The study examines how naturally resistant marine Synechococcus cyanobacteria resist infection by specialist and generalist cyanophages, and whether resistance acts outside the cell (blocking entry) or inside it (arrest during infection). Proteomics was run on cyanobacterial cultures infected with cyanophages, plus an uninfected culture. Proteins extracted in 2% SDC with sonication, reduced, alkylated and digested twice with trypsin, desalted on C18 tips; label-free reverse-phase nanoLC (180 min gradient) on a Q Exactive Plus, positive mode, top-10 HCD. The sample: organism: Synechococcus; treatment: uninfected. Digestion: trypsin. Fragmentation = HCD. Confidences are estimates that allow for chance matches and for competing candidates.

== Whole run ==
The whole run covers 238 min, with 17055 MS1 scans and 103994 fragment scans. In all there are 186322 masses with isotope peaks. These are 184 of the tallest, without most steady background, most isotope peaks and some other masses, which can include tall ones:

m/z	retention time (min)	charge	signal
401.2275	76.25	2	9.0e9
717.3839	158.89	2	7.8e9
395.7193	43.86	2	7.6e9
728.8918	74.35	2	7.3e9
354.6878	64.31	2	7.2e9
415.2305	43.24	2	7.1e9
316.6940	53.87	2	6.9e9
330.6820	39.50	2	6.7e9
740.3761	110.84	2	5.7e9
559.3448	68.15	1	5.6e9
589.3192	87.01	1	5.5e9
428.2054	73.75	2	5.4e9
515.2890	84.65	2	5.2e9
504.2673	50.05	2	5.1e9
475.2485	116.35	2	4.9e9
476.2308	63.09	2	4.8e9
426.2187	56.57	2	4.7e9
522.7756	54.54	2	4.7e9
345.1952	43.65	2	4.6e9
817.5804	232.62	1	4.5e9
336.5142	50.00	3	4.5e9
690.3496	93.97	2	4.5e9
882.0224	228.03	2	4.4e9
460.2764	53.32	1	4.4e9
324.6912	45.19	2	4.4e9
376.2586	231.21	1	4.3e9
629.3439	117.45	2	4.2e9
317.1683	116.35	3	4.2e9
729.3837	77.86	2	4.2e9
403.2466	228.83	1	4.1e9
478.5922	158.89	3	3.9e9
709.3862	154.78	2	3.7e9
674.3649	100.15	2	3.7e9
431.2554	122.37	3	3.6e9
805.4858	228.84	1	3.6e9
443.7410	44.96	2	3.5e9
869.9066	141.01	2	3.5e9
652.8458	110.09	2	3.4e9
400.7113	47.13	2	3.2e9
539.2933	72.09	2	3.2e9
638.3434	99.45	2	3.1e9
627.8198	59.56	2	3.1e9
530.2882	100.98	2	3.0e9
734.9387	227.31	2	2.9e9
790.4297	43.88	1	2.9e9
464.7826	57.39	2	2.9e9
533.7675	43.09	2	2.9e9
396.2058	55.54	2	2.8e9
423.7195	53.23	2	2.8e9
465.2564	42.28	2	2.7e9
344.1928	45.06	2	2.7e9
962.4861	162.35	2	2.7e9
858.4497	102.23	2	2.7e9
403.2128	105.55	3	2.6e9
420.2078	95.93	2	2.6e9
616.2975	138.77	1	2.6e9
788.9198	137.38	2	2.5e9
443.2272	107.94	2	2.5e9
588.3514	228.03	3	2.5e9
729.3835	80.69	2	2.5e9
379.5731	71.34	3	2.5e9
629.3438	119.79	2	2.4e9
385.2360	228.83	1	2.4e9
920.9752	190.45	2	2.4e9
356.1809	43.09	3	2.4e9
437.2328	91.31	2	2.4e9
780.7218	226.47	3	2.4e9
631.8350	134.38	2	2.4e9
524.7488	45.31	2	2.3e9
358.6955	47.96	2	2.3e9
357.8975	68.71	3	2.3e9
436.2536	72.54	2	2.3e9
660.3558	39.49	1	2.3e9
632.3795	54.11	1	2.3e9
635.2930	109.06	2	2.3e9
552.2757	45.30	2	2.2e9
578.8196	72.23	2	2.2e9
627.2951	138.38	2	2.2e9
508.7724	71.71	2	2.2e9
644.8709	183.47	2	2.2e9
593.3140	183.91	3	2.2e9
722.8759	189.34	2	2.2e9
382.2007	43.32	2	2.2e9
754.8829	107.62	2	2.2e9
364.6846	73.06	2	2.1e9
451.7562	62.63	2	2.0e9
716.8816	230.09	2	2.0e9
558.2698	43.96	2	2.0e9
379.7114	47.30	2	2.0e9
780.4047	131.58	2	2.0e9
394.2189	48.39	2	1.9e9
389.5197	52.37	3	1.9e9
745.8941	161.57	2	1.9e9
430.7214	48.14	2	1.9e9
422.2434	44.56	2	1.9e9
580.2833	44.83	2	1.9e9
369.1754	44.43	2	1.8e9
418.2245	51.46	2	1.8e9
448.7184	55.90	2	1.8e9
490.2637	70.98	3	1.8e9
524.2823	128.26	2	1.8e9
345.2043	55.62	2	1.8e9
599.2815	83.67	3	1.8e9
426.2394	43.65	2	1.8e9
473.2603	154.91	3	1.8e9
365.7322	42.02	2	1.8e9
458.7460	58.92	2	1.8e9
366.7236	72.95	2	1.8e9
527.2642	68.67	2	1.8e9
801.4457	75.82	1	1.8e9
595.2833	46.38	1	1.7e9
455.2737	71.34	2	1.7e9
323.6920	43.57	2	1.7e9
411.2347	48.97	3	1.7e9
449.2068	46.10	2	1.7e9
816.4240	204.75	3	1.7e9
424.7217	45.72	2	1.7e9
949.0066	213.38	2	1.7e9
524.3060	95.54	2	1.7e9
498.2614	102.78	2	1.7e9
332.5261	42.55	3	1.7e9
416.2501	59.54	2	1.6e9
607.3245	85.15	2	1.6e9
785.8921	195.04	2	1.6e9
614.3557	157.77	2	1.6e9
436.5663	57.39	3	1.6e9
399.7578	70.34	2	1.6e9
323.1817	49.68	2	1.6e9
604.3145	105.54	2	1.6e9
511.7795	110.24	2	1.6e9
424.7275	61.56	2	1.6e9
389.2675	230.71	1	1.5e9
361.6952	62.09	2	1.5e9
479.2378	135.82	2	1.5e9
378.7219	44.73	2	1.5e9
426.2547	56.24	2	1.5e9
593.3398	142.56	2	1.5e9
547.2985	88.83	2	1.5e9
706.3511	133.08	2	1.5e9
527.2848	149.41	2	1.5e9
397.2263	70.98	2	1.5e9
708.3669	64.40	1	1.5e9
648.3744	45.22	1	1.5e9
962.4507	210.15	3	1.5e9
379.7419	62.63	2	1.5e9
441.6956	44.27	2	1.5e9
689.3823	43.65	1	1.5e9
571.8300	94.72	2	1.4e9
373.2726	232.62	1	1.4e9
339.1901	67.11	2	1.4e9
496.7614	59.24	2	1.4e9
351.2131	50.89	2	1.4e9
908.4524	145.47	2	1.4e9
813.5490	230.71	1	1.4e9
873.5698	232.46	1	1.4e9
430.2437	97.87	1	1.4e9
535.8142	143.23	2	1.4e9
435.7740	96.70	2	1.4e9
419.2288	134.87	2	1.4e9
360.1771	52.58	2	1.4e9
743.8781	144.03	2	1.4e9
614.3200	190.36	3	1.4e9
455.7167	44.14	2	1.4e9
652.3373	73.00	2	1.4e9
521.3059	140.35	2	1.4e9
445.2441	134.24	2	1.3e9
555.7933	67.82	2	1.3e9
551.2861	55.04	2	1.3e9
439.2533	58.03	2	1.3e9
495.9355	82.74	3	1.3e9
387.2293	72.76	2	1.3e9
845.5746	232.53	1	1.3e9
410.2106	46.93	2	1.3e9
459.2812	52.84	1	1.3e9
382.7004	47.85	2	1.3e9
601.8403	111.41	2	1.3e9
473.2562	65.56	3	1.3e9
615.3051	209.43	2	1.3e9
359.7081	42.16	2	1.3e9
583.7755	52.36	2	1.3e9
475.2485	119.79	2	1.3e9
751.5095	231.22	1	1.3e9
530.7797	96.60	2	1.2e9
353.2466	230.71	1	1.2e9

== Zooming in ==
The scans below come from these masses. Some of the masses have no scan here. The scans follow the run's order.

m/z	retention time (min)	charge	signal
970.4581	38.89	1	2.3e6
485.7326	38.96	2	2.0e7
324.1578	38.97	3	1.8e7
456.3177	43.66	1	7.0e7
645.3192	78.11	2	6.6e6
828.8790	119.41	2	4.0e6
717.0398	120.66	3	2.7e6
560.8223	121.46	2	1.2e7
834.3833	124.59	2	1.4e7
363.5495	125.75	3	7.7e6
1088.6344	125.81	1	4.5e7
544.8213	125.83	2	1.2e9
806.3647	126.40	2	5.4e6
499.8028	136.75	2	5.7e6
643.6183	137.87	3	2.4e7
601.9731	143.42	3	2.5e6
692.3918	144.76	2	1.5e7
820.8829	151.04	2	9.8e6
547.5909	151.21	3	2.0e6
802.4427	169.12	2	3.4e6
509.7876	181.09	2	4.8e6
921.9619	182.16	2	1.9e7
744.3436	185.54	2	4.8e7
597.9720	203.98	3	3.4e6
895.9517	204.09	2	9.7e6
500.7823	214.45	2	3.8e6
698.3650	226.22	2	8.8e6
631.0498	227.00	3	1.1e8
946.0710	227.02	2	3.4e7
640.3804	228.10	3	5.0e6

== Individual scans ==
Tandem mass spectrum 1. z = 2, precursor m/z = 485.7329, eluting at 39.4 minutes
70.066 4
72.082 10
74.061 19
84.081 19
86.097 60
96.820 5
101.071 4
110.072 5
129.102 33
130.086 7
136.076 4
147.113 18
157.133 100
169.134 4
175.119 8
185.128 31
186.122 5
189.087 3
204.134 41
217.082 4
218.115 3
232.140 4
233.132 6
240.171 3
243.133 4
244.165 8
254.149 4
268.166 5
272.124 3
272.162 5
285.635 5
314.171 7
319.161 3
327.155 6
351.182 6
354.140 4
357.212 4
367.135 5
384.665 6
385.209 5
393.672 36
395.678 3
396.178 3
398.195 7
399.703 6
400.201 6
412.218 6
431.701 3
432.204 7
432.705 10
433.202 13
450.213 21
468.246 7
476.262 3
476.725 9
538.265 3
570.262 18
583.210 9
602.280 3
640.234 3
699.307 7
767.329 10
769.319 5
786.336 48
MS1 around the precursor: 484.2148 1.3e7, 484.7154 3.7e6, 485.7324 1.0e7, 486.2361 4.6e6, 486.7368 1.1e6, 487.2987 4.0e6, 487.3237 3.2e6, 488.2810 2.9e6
Fragment assignments:
mz,ion
147.113,y1 +K
204.134,y2 +G
319.161,y3 +D
433.202,y4 +N
570.262,y5 +H
285.635,y5++
699.307,y6 +E
786.336,y7 +S
393.672,y7++
450.213,y8++ +L
185.128,b2 +AL
272.162,b3 +S
538.265,b5 +EH
767.329,b7 +ND
129.102,y1-H2O
130.086,y1-NH3
186.122,y2-H2O
384.665,y7-H2O++
254.149,b3-H2O
157.133,a2
244.165,a3
476.725,precursor-H2O++
189.087,SE-CO internal
217.082,SE internal
354.140,SEH internal
367.135,HND internal
84.081,K-NH3 immonium
86.097,L/I immonium
110.072,H immonium
Best candidate: ALSEHNDGK
Conf.: 0.99
Next best: none close

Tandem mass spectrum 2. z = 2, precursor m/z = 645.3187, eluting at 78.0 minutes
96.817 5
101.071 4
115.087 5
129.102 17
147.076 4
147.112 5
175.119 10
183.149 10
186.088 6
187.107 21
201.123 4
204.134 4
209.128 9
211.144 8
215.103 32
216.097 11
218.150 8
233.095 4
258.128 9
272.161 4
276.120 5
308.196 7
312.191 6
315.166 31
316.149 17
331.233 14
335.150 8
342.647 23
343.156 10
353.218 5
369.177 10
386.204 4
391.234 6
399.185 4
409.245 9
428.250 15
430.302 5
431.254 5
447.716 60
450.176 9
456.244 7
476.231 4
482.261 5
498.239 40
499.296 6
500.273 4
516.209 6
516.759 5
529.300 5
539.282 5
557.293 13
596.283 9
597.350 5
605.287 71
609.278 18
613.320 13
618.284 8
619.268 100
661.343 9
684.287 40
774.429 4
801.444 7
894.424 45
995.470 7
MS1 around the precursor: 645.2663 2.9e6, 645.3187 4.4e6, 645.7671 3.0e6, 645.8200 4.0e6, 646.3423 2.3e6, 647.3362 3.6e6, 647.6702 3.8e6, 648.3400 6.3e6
Fragment assignments:
mz,ion
175.119,y1 +R
661.343,y6
774.429,y7 +I
516.759,y9++ +EE
516.209,b4
597.350,y6-CH4SO
476.231,b9-NH3++
613.320,precursor-CH4SO++
Best candidate: AWEEIGGKPM(+15.99)R
Conf.: 0.90
Next best: none close

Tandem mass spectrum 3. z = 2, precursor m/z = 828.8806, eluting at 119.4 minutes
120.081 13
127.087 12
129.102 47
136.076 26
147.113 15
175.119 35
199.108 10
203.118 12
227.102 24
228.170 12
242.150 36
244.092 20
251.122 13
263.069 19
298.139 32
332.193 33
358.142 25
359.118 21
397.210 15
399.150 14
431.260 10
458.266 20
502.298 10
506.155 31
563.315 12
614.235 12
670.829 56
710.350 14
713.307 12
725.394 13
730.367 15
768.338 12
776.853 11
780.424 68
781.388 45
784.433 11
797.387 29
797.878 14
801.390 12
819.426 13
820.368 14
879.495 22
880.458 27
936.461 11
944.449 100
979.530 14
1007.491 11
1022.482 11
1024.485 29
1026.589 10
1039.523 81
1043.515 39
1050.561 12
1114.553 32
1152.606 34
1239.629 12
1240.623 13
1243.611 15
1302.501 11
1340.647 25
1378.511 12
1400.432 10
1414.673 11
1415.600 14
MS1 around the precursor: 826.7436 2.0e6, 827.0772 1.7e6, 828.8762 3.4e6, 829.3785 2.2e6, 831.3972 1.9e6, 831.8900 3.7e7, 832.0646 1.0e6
Fragment assignments:
mz,ion
175.119,y1 +R
563.315,y5
710.350,y6 +M(+15.99)
781.388,y7 +A
944.449,y8 +Y
1043.515,y9 +V
1114.553,y10 +A
1243.611,y11 +E
1340.647,y12 +P
670.829,y12++
614.235,b6
713.307,b7 +V
458.266,y4-H2O
1050.561,y10-CH4SO
820.368,precursor-NH3++
298.139,PEA internal
397.210,PEAV internal
136.076,Y immonium
Best candidate: DSNPEAVYAM(+15.99)SSTLR
Conf.: 0.99
Next best: none close

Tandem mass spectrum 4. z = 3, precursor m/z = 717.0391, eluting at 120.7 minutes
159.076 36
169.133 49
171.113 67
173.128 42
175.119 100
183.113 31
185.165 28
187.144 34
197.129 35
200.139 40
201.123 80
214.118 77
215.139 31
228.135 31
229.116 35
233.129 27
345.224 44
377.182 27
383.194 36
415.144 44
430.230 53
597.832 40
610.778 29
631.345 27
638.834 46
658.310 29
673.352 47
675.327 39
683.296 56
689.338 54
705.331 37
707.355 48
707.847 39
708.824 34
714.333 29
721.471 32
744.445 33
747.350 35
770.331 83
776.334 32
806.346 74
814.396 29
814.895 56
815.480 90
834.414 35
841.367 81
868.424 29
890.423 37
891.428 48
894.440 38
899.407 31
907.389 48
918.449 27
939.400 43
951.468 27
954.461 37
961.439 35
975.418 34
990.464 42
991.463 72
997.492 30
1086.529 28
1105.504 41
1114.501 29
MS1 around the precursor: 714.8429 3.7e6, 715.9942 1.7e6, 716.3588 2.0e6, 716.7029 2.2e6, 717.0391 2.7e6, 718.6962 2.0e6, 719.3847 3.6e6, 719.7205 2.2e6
Fragment assignments:
mz,ion
175.119,y1 +R
631.345,y5
744.445,y6 +L
815.480,y7 +A
868.424,y15++
610.778,b11++
658.310,b12-H2O++
814.396,b15-H2O++
814.895,b15-NH3++
215.139,a2
Best candidate: ELGIHTHNNM(+15.99)GIALQNTLR via the M+1 peak
Conf.: 0.65
Next best: ELGIH(+15.99)THNNMGIALQNTLR via the M+1 peak (0.10); ELGIHTH(+15.99)NNMGIALQNTLR via the M+1 peak (0.10)
The fragments leave the site open.

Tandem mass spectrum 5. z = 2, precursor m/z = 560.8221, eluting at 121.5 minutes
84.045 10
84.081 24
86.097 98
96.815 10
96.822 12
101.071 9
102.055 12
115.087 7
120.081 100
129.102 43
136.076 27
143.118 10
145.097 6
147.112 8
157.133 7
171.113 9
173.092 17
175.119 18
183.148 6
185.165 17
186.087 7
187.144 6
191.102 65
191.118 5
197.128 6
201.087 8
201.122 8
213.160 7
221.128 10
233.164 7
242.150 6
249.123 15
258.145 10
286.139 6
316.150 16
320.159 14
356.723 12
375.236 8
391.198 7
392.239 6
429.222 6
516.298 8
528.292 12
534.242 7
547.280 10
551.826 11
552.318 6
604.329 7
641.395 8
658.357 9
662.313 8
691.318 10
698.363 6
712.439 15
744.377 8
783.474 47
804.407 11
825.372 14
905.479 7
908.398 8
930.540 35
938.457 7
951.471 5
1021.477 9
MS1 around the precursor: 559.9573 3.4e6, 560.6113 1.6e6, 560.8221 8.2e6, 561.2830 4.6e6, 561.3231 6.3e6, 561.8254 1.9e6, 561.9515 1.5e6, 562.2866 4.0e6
Fragment assignments:
mz,ion
191.102,y2 +TA
641.395,b6
712.439,b7 +A
356.723,b7++
783.474,b8 +A
392.239,b8++
930.540,b9 +F
516.298,b10++ +T
173.092,y2-H2O
320.159,y3-H2O
391.198,y4-H2O
662.313,y7-NH3
201.122,TV internal
221.128,FT-CO internal
249.123,FT internal
84.045,Q-NH3 immonium
84.081,K-NH3 immonium
86.097,L/I immonium
101.071,Q immonium
120.081,F immonium
Best candidate: KLTVQAAAFTA
Conf.: 0.99
Next best: none close

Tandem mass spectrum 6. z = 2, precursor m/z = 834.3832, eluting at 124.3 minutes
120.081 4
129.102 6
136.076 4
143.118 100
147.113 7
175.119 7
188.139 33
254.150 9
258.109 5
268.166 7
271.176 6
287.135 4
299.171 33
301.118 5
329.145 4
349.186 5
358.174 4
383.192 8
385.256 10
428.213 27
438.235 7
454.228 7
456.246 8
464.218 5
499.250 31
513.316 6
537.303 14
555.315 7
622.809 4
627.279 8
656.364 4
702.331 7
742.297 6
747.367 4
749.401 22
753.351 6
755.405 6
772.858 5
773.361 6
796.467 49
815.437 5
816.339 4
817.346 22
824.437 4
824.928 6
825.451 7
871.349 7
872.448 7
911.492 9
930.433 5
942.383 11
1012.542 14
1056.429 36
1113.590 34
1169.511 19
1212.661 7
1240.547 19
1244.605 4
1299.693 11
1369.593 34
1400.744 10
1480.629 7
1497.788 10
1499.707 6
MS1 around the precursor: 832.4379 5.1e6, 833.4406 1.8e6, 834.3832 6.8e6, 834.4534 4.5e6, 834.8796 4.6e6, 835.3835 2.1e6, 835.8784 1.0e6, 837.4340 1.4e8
Fragment assignments:
mz,ion
147.113,y1 +K
349.186,y3 +AM
464.218,y4 +D
627.279,y5 +Y
871.349,y7 +ED
942.383,y8 +A
1056.429,y9 +N
1169.511,y10 +I
1240.547,y11 +A
1369.593,y12 +E
299.171,b2 +(+57.02)-LQ
428.213,b3 +E
499.250,b4 +A
129.102,y1-H2O
1480.629,y13-NH3
143.118,a1
271.176,a2
258.109,QE internal
329.145,QEA internal
136.076,Y immonium
Best candidate: (+57.02)-LQEAINAEDYDAMK
Conf.: 0.70
Next best: none close

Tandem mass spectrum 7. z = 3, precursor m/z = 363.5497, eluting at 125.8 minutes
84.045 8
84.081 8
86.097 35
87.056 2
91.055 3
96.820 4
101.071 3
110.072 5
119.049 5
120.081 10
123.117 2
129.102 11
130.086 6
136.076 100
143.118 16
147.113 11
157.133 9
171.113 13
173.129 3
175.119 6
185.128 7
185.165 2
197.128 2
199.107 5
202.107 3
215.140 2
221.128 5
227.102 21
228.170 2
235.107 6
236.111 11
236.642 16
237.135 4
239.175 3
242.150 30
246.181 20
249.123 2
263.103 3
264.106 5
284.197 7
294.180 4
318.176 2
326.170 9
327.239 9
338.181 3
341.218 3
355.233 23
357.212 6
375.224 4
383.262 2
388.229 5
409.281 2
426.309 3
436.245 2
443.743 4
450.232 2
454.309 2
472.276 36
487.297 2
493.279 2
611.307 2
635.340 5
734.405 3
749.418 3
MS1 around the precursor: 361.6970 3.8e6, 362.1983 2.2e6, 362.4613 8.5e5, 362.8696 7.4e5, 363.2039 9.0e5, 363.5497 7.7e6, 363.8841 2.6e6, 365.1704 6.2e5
Fragment assignments:
mz,ion
147.113,y1 +K
246.181,y2 +V
375.224,y3 +E
472.276,y4 +P
236.642,y4++
635.340,y5 +Y
318.176,y5++
734.405,y6 +V
171.113,b2 +AV
242.150,b3 +A
355.233,b4 +L
129.102,y1-H2O
130.086,y1-NH3
228.170,y2-H2O
357.212,y3-H2O
143.118,a2
327.239,a4
157.133,AL-CO internal
185.128,AL internal
199.107,PE-CO internal
227.102,PE internal
284.197,VAL internal
326.170,PEV internal
383.262,VALV internal
84.045,E-H2O immonium
84.081,K-NH3 immonium
86.097,L/I immonium
136.076,Y immonium
Best candidate: AVALVYPEVK
Conf.: 0.99
Next best: none close

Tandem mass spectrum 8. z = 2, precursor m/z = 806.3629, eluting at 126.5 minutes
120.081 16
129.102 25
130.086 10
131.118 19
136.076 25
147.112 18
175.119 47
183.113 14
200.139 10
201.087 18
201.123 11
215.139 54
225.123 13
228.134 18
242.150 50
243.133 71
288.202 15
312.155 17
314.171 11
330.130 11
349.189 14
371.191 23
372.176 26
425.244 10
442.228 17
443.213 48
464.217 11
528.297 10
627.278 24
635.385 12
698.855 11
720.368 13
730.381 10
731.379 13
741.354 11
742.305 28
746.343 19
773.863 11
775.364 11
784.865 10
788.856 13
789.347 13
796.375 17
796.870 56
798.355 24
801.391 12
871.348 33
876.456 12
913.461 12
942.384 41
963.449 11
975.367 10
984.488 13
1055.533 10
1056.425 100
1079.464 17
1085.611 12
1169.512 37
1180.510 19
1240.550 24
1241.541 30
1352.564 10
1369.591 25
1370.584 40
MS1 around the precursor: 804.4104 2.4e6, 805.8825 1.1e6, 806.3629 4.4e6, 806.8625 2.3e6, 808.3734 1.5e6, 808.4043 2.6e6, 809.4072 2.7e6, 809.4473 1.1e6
Fragment assignments:
mz,ion
147.112,y1 +K
349.189,y3 +AM
464.217,y4 +D
627.278,y5 +Y
742.305,y6 +D
871.348,y7 +E
942.384,y8 +A
1056.425,y9 +N
1169.512,y10 +I
1240.550,y11 +A
1369.591,y12 +E
243.133,b2 +LQ(+0.98)
372.176,b3 +E
443.213,b4 +A
129.102,y1-H2O
130.086,y1-NH3
1352.564,y12-NH3
225.123,b2-H2O
215.139,a2
200.139,IN-CO internal
201.087,EA internal
228.134,IN internal
314.171,EAI internal
330.130,Q(+0.98)EA internal
136.076,Y immonium
1370.584,y12 13C
Best candidate: LQ(+0.98)EAINAEDYDAMK
Conf.: 0.35
Next best: LQEAINAEDYDAMK via the M+1 peak (0.05)
A deamidated peptide is hard to tell from a heavier isotope of the unmodified one.

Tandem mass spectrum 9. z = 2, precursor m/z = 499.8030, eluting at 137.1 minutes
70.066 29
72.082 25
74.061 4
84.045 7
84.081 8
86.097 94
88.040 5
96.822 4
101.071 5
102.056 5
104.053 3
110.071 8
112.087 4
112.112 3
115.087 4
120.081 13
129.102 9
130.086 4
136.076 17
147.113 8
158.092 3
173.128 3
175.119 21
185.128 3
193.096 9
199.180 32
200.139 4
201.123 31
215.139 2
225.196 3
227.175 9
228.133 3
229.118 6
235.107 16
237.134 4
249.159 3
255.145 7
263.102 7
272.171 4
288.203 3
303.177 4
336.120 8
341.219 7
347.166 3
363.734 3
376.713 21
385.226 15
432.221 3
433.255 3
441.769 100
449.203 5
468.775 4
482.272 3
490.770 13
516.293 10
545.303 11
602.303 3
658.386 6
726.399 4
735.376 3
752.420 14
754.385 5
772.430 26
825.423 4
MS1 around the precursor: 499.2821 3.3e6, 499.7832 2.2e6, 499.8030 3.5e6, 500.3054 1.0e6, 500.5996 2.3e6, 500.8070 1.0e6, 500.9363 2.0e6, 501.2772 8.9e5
Fragment assignments:
mz,ion
175.119,y1 +R
303.177,y2 +Q
432.221,y3 +E
545.303,y4 +L
658.386,y5 +I
772.430,y6 +N
227.175,b2 +LI
341.219,b3 +N
158.092,y1-NH3
199.180,a2
84.045,E-H2O immonium
86.097,L/I immonium
101.071,Q immonium
102.056,E immonium
112.087,R-NH3 immonium
Best candidate: LINILEQR
Conf.: 0.99
Next best: none close

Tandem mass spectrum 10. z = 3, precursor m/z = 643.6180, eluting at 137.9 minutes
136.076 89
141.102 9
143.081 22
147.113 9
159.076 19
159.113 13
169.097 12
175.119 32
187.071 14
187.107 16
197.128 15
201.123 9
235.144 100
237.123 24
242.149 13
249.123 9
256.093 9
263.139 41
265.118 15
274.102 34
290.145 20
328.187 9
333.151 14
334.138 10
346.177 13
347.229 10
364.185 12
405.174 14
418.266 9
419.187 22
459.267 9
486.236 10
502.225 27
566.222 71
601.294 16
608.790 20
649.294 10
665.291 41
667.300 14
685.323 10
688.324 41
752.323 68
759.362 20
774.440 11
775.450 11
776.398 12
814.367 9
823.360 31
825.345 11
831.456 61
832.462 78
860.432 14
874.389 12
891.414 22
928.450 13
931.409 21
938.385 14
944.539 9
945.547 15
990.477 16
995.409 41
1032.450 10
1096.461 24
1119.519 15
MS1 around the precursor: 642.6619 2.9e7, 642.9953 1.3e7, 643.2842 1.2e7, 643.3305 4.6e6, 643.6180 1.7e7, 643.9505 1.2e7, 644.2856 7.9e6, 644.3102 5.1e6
Fragment assignments: no assignments
Best candidate: no peptide assigned
A peptide near this m/z would explain some peaks: YVTYSAFTGDASVM(+15.99)EDR, charge 3, m/z 643.28; its peaks: y1 175.119, b2 263.139, y2 290.145, b3 364.185, y3 419.187, y4 566.222, y5 665.291, b6 685.323, y6 752.323, y7 823.360, y8 938.385, y9 995.409, y10 1096.461

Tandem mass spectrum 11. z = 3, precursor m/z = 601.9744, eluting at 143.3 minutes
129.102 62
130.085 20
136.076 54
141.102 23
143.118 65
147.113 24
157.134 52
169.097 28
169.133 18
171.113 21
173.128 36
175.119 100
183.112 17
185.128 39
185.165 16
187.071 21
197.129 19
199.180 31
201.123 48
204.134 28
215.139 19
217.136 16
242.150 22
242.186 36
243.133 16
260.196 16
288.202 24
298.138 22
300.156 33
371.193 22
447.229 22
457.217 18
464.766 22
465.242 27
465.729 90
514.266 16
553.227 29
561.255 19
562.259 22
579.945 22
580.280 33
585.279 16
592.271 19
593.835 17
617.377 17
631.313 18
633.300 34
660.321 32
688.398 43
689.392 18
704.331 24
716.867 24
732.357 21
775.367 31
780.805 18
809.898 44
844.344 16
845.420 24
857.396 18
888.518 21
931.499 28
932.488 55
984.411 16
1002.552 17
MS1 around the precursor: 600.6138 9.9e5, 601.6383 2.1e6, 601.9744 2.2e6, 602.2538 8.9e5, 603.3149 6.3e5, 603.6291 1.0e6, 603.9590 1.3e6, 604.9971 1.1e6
Fragment assignments:
mz,ion
147.113,y1 +K
617.377,y6
688.398,y7 +A
931.499,y9 +NE
1002.552,y10 +A
660.321,y13++ +MDA
716.867,y14++ +L
809.898,y16++ +GE
845.420,y17++ +A
185.128,b2 +LA
242.150,b3 +G
371.193,b4 +E
129.102,y1-H2O
130.085,y1-NH3
157.134,a2
300.156,GEL internal
Best candidate: LAGELMDAANEAGSAVRK via the M+1 peak
Conf.: 0.99
Next best: none close

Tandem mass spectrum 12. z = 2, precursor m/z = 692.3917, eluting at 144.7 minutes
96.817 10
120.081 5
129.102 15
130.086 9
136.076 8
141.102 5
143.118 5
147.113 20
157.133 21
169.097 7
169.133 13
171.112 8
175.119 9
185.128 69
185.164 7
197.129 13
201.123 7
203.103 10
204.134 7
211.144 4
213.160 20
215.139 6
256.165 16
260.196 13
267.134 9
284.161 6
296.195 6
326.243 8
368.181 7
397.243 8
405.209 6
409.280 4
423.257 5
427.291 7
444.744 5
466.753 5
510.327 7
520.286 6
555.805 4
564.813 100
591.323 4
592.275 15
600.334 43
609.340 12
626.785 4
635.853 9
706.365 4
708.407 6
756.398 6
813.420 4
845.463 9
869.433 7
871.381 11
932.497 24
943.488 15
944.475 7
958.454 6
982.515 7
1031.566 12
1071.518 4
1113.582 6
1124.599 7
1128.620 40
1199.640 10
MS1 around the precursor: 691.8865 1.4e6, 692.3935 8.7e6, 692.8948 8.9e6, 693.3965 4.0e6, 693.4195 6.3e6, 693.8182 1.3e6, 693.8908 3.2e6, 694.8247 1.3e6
Fragment assignments:
mz,ion
147.113,y1 +K
260.196,y2 +L
423.257,y3 +Y
609.340,y4 +W
708.407,y5 +V
845.463,y6 +H
932.497,y7 +S
466.753,y7++
1031.566,y8 +V
1128.620,y9 +P
564.813,y9++
600.334,y10++ +A
635.853,y11++ +A
185.128,b2 +LA
256.165,b3 +A
129.102,y1-H2O
130.086,y1-NH3
555.805,y9-H2O++
591.323,y10-H2O++
157.133,a2
141.102,AP-CO internal
169.097,AP internal
169.133,PV-CO internal
197.129,PV internal
284.161,PVS internal
520.286,PVSHV internal
706.365,PVSHVW internal
136.076,Y immonium
Best candidate: LAAPVSHVWYLK
Conf.: 0.99
Next best: none close

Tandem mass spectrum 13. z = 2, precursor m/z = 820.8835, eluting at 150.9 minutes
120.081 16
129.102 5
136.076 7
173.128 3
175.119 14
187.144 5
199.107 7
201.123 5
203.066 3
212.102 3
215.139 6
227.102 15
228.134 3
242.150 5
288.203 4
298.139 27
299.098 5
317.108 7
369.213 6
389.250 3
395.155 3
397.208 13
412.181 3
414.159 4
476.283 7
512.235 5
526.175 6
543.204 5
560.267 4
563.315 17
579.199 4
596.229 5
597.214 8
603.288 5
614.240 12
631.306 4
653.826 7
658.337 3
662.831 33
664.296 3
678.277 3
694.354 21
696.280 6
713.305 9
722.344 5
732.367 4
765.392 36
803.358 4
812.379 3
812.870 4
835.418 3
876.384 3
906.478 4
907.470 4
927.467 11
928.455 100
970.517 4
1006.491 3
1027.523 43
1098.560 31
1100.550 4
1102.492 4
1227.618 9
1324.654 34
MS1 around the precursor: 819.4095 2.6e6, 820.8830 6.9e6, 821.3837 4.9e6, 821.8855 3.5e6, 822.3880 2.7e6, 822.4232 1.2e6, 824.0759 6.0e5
Relative to scan 3, this peptide measures about 15.99 Da lighter. Shared peaks include that scan's b6, b7, y1 and y5. Moved by the same mass: scan 3's y6 to 694.354, y7 to 765.392, y8 to 928.455, y9 to 1027.523, y10 to 1098.560.
Fragment assignments:
mz,ion
175.119,y1 +R
288.203,y2 +L
389.250,y3 +T
476.283,y4 +S
563.315,y5 +S
694.354,y6 +M
765.392,y7 +A
928.455,y8 +Y
1027.523,y9 +V
1098.560,y10 +A
1324.654,y12 +PE
662.831,y12++
203.066,b2 +DS
317.108,b3 +N
414.159,b4 +P
543.204,b5 +E
614.240,b6 +A
713.305,b7 +V
653.826,y12-H2O++
299.098,b3-H2O
526.175,b5-NH3
596.229,b6-H2O
597.214,b6-NH3
696.280,b7-NH3
187.144,TL-CO internal
199.107,PE-CO internal
212.102,NP internal
215.139,TL internal
227.102,PE internal
298.139,PEA internal
397.208,PEAV internal
412.181,NPEA internal
560.267,PEAVY internal
631.306,PEAVYA internal
136.076,Y immonium
Best candidate: DSNPEAVYAMSSTLR
Conf.: 0.99
Next best: none close

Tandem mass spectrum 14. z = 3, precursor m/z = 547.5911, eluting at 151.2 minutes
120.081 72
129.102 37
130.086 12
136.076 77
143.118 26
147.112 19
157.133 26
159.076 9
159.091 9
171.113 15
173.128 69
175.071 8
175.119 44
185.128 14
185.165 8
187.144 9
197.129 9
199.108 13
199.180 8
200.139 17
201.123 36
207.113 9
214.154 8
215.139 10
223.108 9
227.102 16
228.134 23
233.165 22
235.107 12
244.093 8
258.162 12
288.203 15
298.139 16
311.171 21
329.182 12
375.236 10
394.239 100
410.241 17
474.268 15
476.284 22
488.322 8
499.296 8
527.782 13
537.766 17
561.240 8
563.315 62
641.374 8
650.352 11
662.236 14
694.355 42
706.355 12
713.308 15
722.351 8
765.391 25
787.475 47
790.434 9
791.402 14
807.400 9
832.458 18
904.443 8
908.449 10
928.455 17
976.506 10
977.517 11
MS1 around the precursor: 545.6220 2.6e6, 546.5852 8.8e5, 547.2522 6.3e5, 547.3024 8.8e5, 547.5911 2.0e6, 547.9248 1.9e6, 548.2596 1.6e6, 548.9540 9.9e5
Same neutral mass as scan 13, in a different charge state and at about the same time. Recurring here: that scan's b7, y1, y2, y4, y5, y6, y7 and y8.
Fragment assignments:
mz,ion
175.119,y1 +R
288.203,y2 +L
476.284,y4 +ST
563.315,y5 +S
694.355,y6 +M
765.391,y7 +A
928.455,y8 +Y
713.308,b7
175.071,a2
298.139,PEA internal
136.076,Y immonium
Best candidate: DSNPEAVYAMSSTLR
Conf.: 0.99
Next best: none close

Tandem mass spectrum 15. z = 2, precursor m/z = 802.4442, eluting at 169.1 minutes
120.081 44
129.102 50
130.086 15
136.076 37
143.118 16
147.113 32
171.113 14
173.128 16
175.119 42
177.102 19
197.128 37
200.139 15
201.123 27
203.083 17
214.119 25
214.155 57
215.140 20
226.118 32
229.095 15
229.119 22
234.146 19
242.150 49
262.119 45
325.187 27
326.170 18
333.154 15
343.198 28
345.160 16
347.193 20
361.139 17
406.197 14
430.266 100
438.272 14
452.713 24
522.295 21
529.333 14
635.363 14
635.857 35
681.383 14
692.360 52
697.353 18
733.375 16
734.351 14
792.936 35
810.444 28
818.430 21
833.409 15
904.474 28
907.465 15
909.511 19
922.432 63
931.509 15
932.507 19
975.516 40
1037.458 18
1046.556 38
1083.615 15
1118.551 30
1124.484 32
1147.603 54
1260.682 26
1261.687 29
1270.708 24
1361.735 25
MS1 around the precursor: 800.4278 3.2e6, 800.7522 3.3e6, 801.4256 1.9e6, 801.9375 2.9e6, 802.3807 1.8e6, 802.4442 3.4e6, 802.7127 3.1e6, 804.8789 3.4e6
Fragment assignments:
mz,ion
147.113,y1 +K
234.146,y2 +S
430.266,y4 +PV
529.333,y5 +V
904.474,y8 +DLM(+15.99)
975.516,y9 +A
1046.556,y10 +A
1147.603,y11 +T
1260.682,y12 +L
1361.735,y13 +T
242.150,b2 +QL
343.198,b3 +T
129.102,y1-H2O
130.086,y1-NH3
325.187,b3-H2O
326.170,b3-NH3
438.272,b4-H2O
909.511,b9-H2O
214.155,a2
792.936,precursor-H2O++
1261.687,y12 13C
Best candidate: QLTLTAADLM(+15.99)VPVSK via the M+1 peak
Conf.: 0.99
Next best: none close

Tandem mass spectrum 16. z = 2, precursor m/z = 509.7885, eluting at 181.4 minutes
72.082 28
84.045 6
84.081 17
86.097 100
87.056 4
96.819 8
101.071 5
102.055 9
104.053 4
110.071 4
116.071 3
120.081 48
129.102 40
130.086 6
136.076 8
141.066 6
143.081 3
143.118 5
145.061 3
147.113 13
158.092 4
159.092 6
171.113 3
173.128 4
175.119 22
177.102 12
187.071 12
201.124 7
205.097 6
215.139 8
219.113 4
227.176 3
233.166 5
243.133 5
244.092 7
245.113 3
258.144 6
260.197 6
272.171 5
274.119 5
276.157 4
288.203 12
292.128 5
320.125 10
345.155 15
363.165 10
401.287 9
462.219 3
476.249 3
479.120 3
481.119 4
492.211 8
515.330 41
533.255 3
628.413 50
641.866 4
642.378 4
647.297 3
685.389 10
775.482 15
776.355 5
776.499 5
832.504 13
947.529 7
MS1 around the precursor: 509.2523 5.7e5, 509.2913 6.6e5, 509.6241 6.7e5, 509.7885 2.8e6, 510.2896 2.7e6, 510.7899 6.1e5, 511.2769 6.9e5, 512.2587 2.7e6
Fragment assignments:
mz,ion
175.119,y1 +R
288.203,y2 +L
401.287,y3 +I
515.330,y4 +N
628.413,y5 +L
775.482,y6 +F
832.504,y7 +G
947.529,y8 +N(+0.98)
187.071,b2 +AN(+0.98)
244.092,b3 +G
158.092,y1-NH3
177.102,GF-CO internal
205.097,GF internal
227.176,IL internal
320.125,N(+0.98)GF internal
86.097,L/I immonium
87.056,N immonium
120.081,F immonium
Best candidate: AN(+0.98)GFLNILR
Conf.: 0.99
Next best: none close

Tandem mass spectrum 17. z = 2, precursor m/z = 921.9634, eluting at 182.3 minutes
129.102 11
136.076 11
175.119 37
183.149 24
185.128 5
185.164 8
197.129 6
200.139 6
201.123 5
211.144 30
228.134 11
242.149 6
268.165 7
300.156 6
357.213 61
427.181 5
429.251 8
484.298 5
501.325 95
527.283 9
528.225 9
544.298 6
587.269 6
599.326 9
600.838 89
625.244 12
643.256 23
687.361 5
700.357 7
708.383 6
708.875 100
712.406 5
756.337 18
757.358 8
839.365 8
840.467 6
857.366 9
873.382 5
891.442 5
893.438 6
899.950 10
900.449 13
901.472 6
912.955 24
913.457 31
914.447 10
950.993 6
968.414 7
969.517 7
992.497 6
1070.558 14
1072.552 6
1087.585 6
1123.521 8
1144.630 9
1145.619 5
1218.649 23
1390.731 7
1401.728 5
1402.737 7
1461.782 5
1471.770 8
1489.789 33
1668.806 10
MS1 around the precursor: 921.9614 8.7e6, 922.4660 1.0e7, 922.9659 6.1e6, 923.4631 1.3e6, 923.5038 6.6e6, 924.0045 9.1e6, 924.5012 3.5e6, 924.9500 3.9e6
Fragment assignments: no assignments
Best candidate: no reliable match

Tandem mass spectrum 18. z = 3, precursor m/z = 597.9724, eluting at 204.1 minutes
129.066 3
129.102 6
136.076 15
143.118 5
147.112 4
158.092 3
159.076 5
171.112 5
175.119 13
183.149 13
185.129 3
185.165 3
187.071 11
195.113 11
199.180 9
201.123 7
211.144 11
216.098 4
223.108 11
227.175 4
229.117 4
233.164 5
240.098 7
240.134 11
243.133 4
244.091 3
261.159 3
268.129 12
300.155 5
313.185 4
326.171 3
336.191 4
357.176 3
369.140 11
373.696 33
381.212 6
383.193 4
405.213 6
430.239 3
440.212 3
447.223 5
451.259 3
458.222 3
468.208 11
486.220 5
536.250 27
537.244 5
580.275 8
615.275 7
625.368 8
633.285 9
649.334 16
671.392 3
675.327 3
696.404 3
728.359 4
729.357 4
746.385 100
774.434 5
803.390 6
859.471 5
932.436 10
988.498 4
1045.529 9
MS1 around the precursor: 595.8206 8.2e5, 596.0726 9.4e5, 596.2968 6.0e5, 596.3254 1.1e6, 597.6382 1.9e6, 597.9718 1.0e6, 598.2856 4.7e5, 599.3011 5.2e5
Fragment assignments:
mz,ion
175.119,y1 +R
405.213,y3 +TE
536.250,y4 +M
649.334,y5 +L
373.696,y6++ +P
859.471,y7 +L
430.239,y7++
486.220,b4
633.285,b5 +F
803.390,b7 +IG
932.436,b8 +E
1045.529,b9 +L
158.092,y1-NH3
240.098,b2-H2O
369.140,b3-H2O
468.208,b4-H2O
615.275,b5-H2O
728.359,b6-H2O
458.222,a4
143.118,IG-CO internal
159.076,GE-CO internal
171.112,IG internal
183.149,LP-CO internal
187.071,GE internal
201.123,EV-CO internal
211.144,LP internal
229.117,EV internal
233.164,FI-CO internal
243.133,EL internal
261.159,FI internal
300.155,IGE internal
357.176,QEV internal
447.223,FIGE internal
729.357,b6-H2O 13C
Best candidate: EQEVFIGELPLMTER via the M+1 peak
Conf.: 0.99
Next best: none close

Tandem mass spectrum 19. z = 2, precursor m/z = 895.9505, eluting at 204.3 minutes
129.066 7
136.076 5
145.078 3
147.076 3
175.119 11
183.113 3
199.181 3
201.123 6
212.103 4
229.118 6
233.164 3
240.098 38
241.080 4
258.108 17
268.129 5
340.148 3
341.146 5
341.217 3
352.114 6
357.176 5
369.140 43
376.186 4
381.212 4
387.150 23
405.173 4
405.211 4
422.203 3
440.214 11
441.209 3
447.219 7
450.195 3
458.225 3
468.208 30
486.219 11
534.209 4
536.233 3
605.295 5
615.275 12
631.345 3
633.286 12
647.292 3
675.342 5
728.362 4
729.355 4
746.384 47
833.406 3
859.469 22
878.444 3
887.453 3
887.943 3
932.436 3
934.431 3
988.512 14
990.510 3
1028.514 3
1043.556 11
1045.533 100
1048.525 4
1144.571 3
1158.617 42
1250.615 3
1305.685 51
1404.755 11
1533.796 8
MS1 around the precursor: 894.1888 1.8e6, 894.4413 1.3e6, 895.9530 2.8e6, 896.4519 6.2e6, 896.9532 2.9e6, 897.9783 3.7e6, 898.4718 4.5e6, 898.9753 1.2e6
Fragment assignments:
mz,ion
175.119,y1 +R
405.211,y3 +TE
859.469,y7
988.512,y8 +E
1158.617,y10 +IG
1305.685,y11 +F
1404.755,y12 +V
1533.796,y13 +E
258.108,b2 +EQ
387.150,b3 +E
486.219,b4 +V
633.286,b5 +F
932.436,b8 +IGE
1028.514,y9-NH3
240.098,b2-H2O
241.080,b2-NH3
369.140,b3-H2O
468.208,b4-H2O
615.275,b5-H2O
728.362,b6-H2O
458.225,a4
605.295,a5
201.123,EV-CO internal
229.118,EV internal
357.176,QEV internal
376.186,EVF internal
Best candidate: EQEVFIGELPLMTER
Conf.: 0.99
Next best: none close

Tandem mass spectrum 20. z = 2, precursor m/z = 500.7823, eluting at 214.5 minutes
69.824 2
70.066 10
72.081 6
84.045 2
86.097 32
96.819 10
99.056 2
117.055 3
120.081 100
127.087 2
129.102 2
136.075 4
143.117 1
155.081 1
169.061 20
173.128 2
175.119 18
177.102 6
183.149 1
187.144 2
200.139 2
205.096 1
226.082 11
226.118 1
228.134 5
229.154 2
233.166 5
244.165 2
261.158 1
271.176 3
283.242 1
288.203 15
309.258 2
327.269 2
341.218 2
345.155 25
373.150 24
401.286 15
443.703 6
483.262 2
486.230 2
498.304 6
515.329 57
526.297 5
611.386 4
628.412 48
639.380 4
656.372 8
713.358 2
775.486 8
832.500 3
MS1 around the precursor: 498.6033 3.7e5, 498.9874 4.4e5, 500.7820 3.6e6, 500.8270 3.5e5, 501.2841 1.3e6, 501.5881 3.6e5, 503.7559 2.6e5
Against scan 16, the neutral mass is about 18.01 Da lighter. Shared peaks include that scan's y1, y2, y3, y4, y5, y6 and y7. Shifted by that mass: that scan's b2 to 169.061, b3 to 226.082.
Fragment assignments:
mz,ion
175.119,y1 +R
288.203,y2 +L
401.286,y3 +I
515.329,y4 +N
628.412,y5 +L
775.486,y6 +F
832.500,y7 +G
169.061,b2 +AN(-17.03)
226.082,b3 +G
373.150,b4 +F
486.230,b5 +L
713.358,b7 +NI
271.176,y2-NH3
498.304,y4-NH3
611.386,y5-NH3
345.155,a4
177.102,GF-CO internal
200.139,LN-CO internal
205.096,GF internal
228.134,LN internal
233.166,FL-CO internal
261.158,FL internal
341.218,LNI internal
86.097,L/I immonium
120.081,F immonium
Best candidate: AN(-17.03)GFLNILR
Conf.: 0.75
Next best: none close

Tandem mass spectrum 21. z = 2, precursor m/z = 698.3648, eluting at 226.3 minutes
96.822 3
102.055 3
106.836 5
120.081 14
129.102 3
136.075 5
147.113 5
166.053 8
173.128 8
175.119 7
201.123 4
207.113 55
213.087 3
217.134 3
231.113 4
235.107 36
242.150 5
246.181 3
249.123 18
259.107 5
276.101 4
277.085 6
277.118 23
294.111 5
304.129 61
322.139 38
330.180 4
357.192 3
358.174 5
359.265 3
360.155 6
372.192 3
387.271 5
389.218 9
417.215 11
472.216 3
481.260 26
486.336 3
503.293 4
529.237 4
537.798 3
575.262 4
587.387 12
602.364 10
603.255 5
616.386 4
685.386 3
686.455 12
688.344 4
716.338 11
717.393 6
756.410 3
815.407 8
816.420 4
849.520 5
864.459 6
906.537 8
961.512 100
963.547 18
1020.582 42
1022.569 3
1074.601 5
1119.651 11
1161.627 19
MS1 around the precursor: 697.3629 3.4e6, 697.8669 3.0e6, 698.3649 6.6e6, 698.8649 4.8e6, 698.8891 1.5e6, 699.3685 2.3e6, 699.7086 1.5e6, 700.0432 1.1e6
Fragment assignments:
mz,ion
147.113,y1 +K
246.181,y2 +V
359.265,y3 +L
602.364,y5 +GW
717.393,y6 +D
864.459,y7 +F
961.512,y8 +P
481.260,y8++
1074.601,y9 +L
537.798,y9++
1161.627,y10 +S
235.107,b2 +SF
322.139,b3 +S
129.102,y1-H2O
304.129,b3-H2O
417.215,b4-H2O
207.113,a2
173.128,SL-CO internal
201.123,SL internal
357.192,GWL internal
360.155,PFD internal
472.216,DGWL internal
603.255,PFDGW internal
716.338,PFDGWL internal
120.081,F immonium
Best candidate: SFSLPFDGWLVK
Conf.: 0.90
Next best: none close

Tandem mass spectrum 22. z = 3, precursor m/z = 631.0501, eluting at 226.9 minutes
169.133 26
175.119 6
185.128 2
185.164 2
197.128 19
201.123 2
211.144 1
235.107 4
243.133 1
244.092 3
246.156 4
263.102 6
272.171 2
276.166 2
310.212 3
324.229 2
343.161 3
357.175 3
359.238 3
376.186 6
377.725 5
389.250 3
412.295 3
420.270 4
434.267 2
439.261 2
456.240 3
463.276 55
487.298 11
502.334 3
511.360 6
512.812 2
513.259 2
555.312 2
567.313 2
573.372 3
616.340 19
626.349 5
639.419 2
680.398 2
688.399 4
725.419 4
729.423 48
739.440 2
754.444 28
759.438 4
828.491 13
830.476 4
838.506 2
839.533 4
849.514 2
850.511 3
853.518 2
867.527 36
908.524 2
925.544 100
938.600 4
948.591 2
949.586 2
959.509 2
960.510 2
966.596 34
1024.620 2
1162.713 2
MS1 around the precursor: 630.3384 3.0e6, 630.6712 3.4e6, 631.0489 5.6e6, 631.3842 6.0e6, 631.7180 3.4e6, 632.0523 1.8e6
Fragment assignments:
mz,ion
175.119,y1 +R
246.156,y2 +A
359.238,y3 +I
487.298,y4 +Q
616.340,y5 +E
729.423,y6 +L
828.491,y7 +V
925.544,y8 +P
463.276,y8++
1024.620,y9 +V
512.812,y9++
412.295,b4
511.360,b5 +V
639.419,b6 +Q
754.444,b7 +D
377.725,b7++
867.527,b8 +L
434.267,b8++
966.596,b9 +V
1162.713,b11 +PV
908.524,y8-NH3
849.514,b8-H2O
948.591,b9-H2O
839.533,a8
938.600,a9
169.133,VP-CO internal
185.128,IA internal
197.128,VP internal
243.133,LE internal
244.092,QD internal
310.212,LVP internal
343.161,VQD internal
357.175,QDL internal
567.313,PVLEQ internal
680.398,PVLEQI internal
949.586,b9-H2O 13C
Best candidate: KIGLVQDLVPVLEQIAR
Conf.: 0.99
Next best: none close
Looks chimeric with: DFLLVGNGLEAADALITR, charge 3, m/z 630.01; its peaks: b2 263.102, y2 276.166, b3 376.186, y3 389.250, y4 502.334, y5 573.372, y6 688.399, y7 759.438, y8 830.476, y9 959.509

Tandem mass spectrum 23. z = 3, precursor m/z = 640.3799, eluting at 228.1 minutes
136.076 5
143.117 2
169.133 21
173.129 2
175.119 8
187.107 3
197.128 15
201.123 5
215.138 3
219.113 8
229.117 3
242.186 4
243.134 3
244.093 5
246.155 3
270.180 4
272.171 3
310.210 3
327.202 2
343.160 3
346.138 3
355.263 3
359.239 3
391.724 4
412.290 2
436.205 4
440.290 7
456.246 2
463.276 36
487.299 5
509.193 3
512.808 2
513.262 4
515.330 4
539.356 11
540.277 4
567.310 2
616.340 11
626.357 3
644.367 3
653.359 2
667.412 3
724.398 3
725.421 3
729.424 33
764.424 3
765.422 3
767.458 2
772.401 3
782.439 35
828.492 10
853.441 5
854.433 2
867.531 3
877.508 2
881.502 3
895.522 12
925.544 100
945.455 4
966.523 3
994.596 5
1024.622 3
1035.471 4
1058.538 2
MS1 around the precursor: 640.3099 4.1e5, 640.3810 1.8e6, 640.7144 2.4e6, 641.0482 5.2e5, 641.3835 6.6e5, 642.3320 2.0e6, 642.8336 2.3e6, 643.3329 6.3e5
Against scan 22, this peptide measures about 27.99 Da heavier. The peaks in common include that scan's y4, y5, y6, y7, y8, y8++, y9 and y9++. Moved by the same mass, divided by the ion's charge: scan 22's b4 to 440.290, b5 to 539.356, b6 to 667.412, b7 to 782.439, b7++ to 391.724.
Fragment assignments:
mz,ion
175.119,y1 +R
246.155,y2 +A
359.239,y3 +I
487.299,y4 +Q
616.340,y5 +E
729.424,y6 +L
828.492,y7 +V
925.544,y8 +P
463.276,y8++
1024.622,y9 +V
512.808,y9++
270.180,b2 +K(+27.99)I
327.202,b3 +G
440.290,b4 +L
539.356,b5 +V
667.412,b6 +Q
782.439,b7 +D
391.724,b7++
895.522,b8 +L
994.596,b9 +V
764.424,b7-H2O
877.508,b8-H2O
242.186,a2
412.290,a4
867.531,a8
169.133,VP-CO internal
197.128,VP internal
201.123,DL-CO internal
215.138,LE-CO internal
229.117,DL internal
243.134,LE internal
244.093,QD internal
310.210,LVP internal
343.160,VQD internal
456.246,LVQD internal
567.310,PVLEQ internal
Best candidate: K(+27.99)IGLVQDLVPVLEQIAR
Conf.: 0.80
Next best: (+27.99)-KIGLVQDLVPVLEQIAR (0.10)
The fragments leave the site open.

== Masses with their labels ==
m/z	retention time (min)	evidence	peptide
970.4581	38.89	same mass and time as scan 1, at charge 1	ALSEHNDGK
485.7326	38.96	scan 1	ALSEHNDGK
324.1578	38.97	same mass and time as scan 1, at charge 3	ALSEHNDGK
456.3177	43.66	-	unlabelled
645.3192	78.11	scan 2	AWEEIGGKPM(+15.99)R
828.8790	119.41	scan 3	DSNPEAVYAM(+15.99)SSTLR
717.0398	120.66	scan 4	ELGIHTHNNM(+15.99)GIALQNTLR via the M+1 peak (uncertain)
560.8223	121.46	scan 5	KLTVQAAAFTA
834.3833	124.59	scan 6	(+57.02)-LQEAINAEDYDAMK (uncertain)
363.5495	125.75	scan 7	AVALVYPEVK
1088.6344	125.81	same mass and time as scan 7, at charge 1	AVALVYPEVK
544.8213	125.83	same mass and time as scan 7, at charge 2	AVALVYPEVK
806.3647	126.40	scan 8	LQ(+0.98)EAINAEDYDAMK (only a guess)
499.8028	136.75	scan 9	LINILEQR
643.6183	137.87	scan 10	unlabelled
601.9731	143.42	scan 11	LAGELMDAANEAGSAVRK via the M+1 peak
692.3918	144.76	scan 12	LAAPVSHVWYLK
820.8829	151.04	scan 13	DSNPEAVYAMSSTLR
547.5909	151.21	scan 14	DSNPEAVYAMSSTLR
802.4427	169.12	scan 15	QLTLTAADLM(+15.99)VPVSK via the M+1 peak
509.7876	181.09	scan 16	AN(+0.98)GFLNILR
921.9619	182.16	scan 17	unlabelled
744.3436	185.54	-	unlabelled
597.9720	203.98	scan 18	EQEVFIGELPLMTER via the M+1 peak
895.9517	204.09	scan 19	EQEVFIGELPLMTER
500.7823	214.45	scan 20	AN(-17.03)GFLNILR (uncertain)
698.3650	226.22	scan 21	SFSLPFDGWLVK
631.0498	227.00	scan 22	KIGLVQDLVPVLEQIAR
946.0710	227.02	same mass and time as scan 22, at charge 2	KIGLVQDLVPVLEQIAR
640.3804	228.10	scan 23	K(+27.99)IGLVQDLVPVLEQIAR (site uncertain)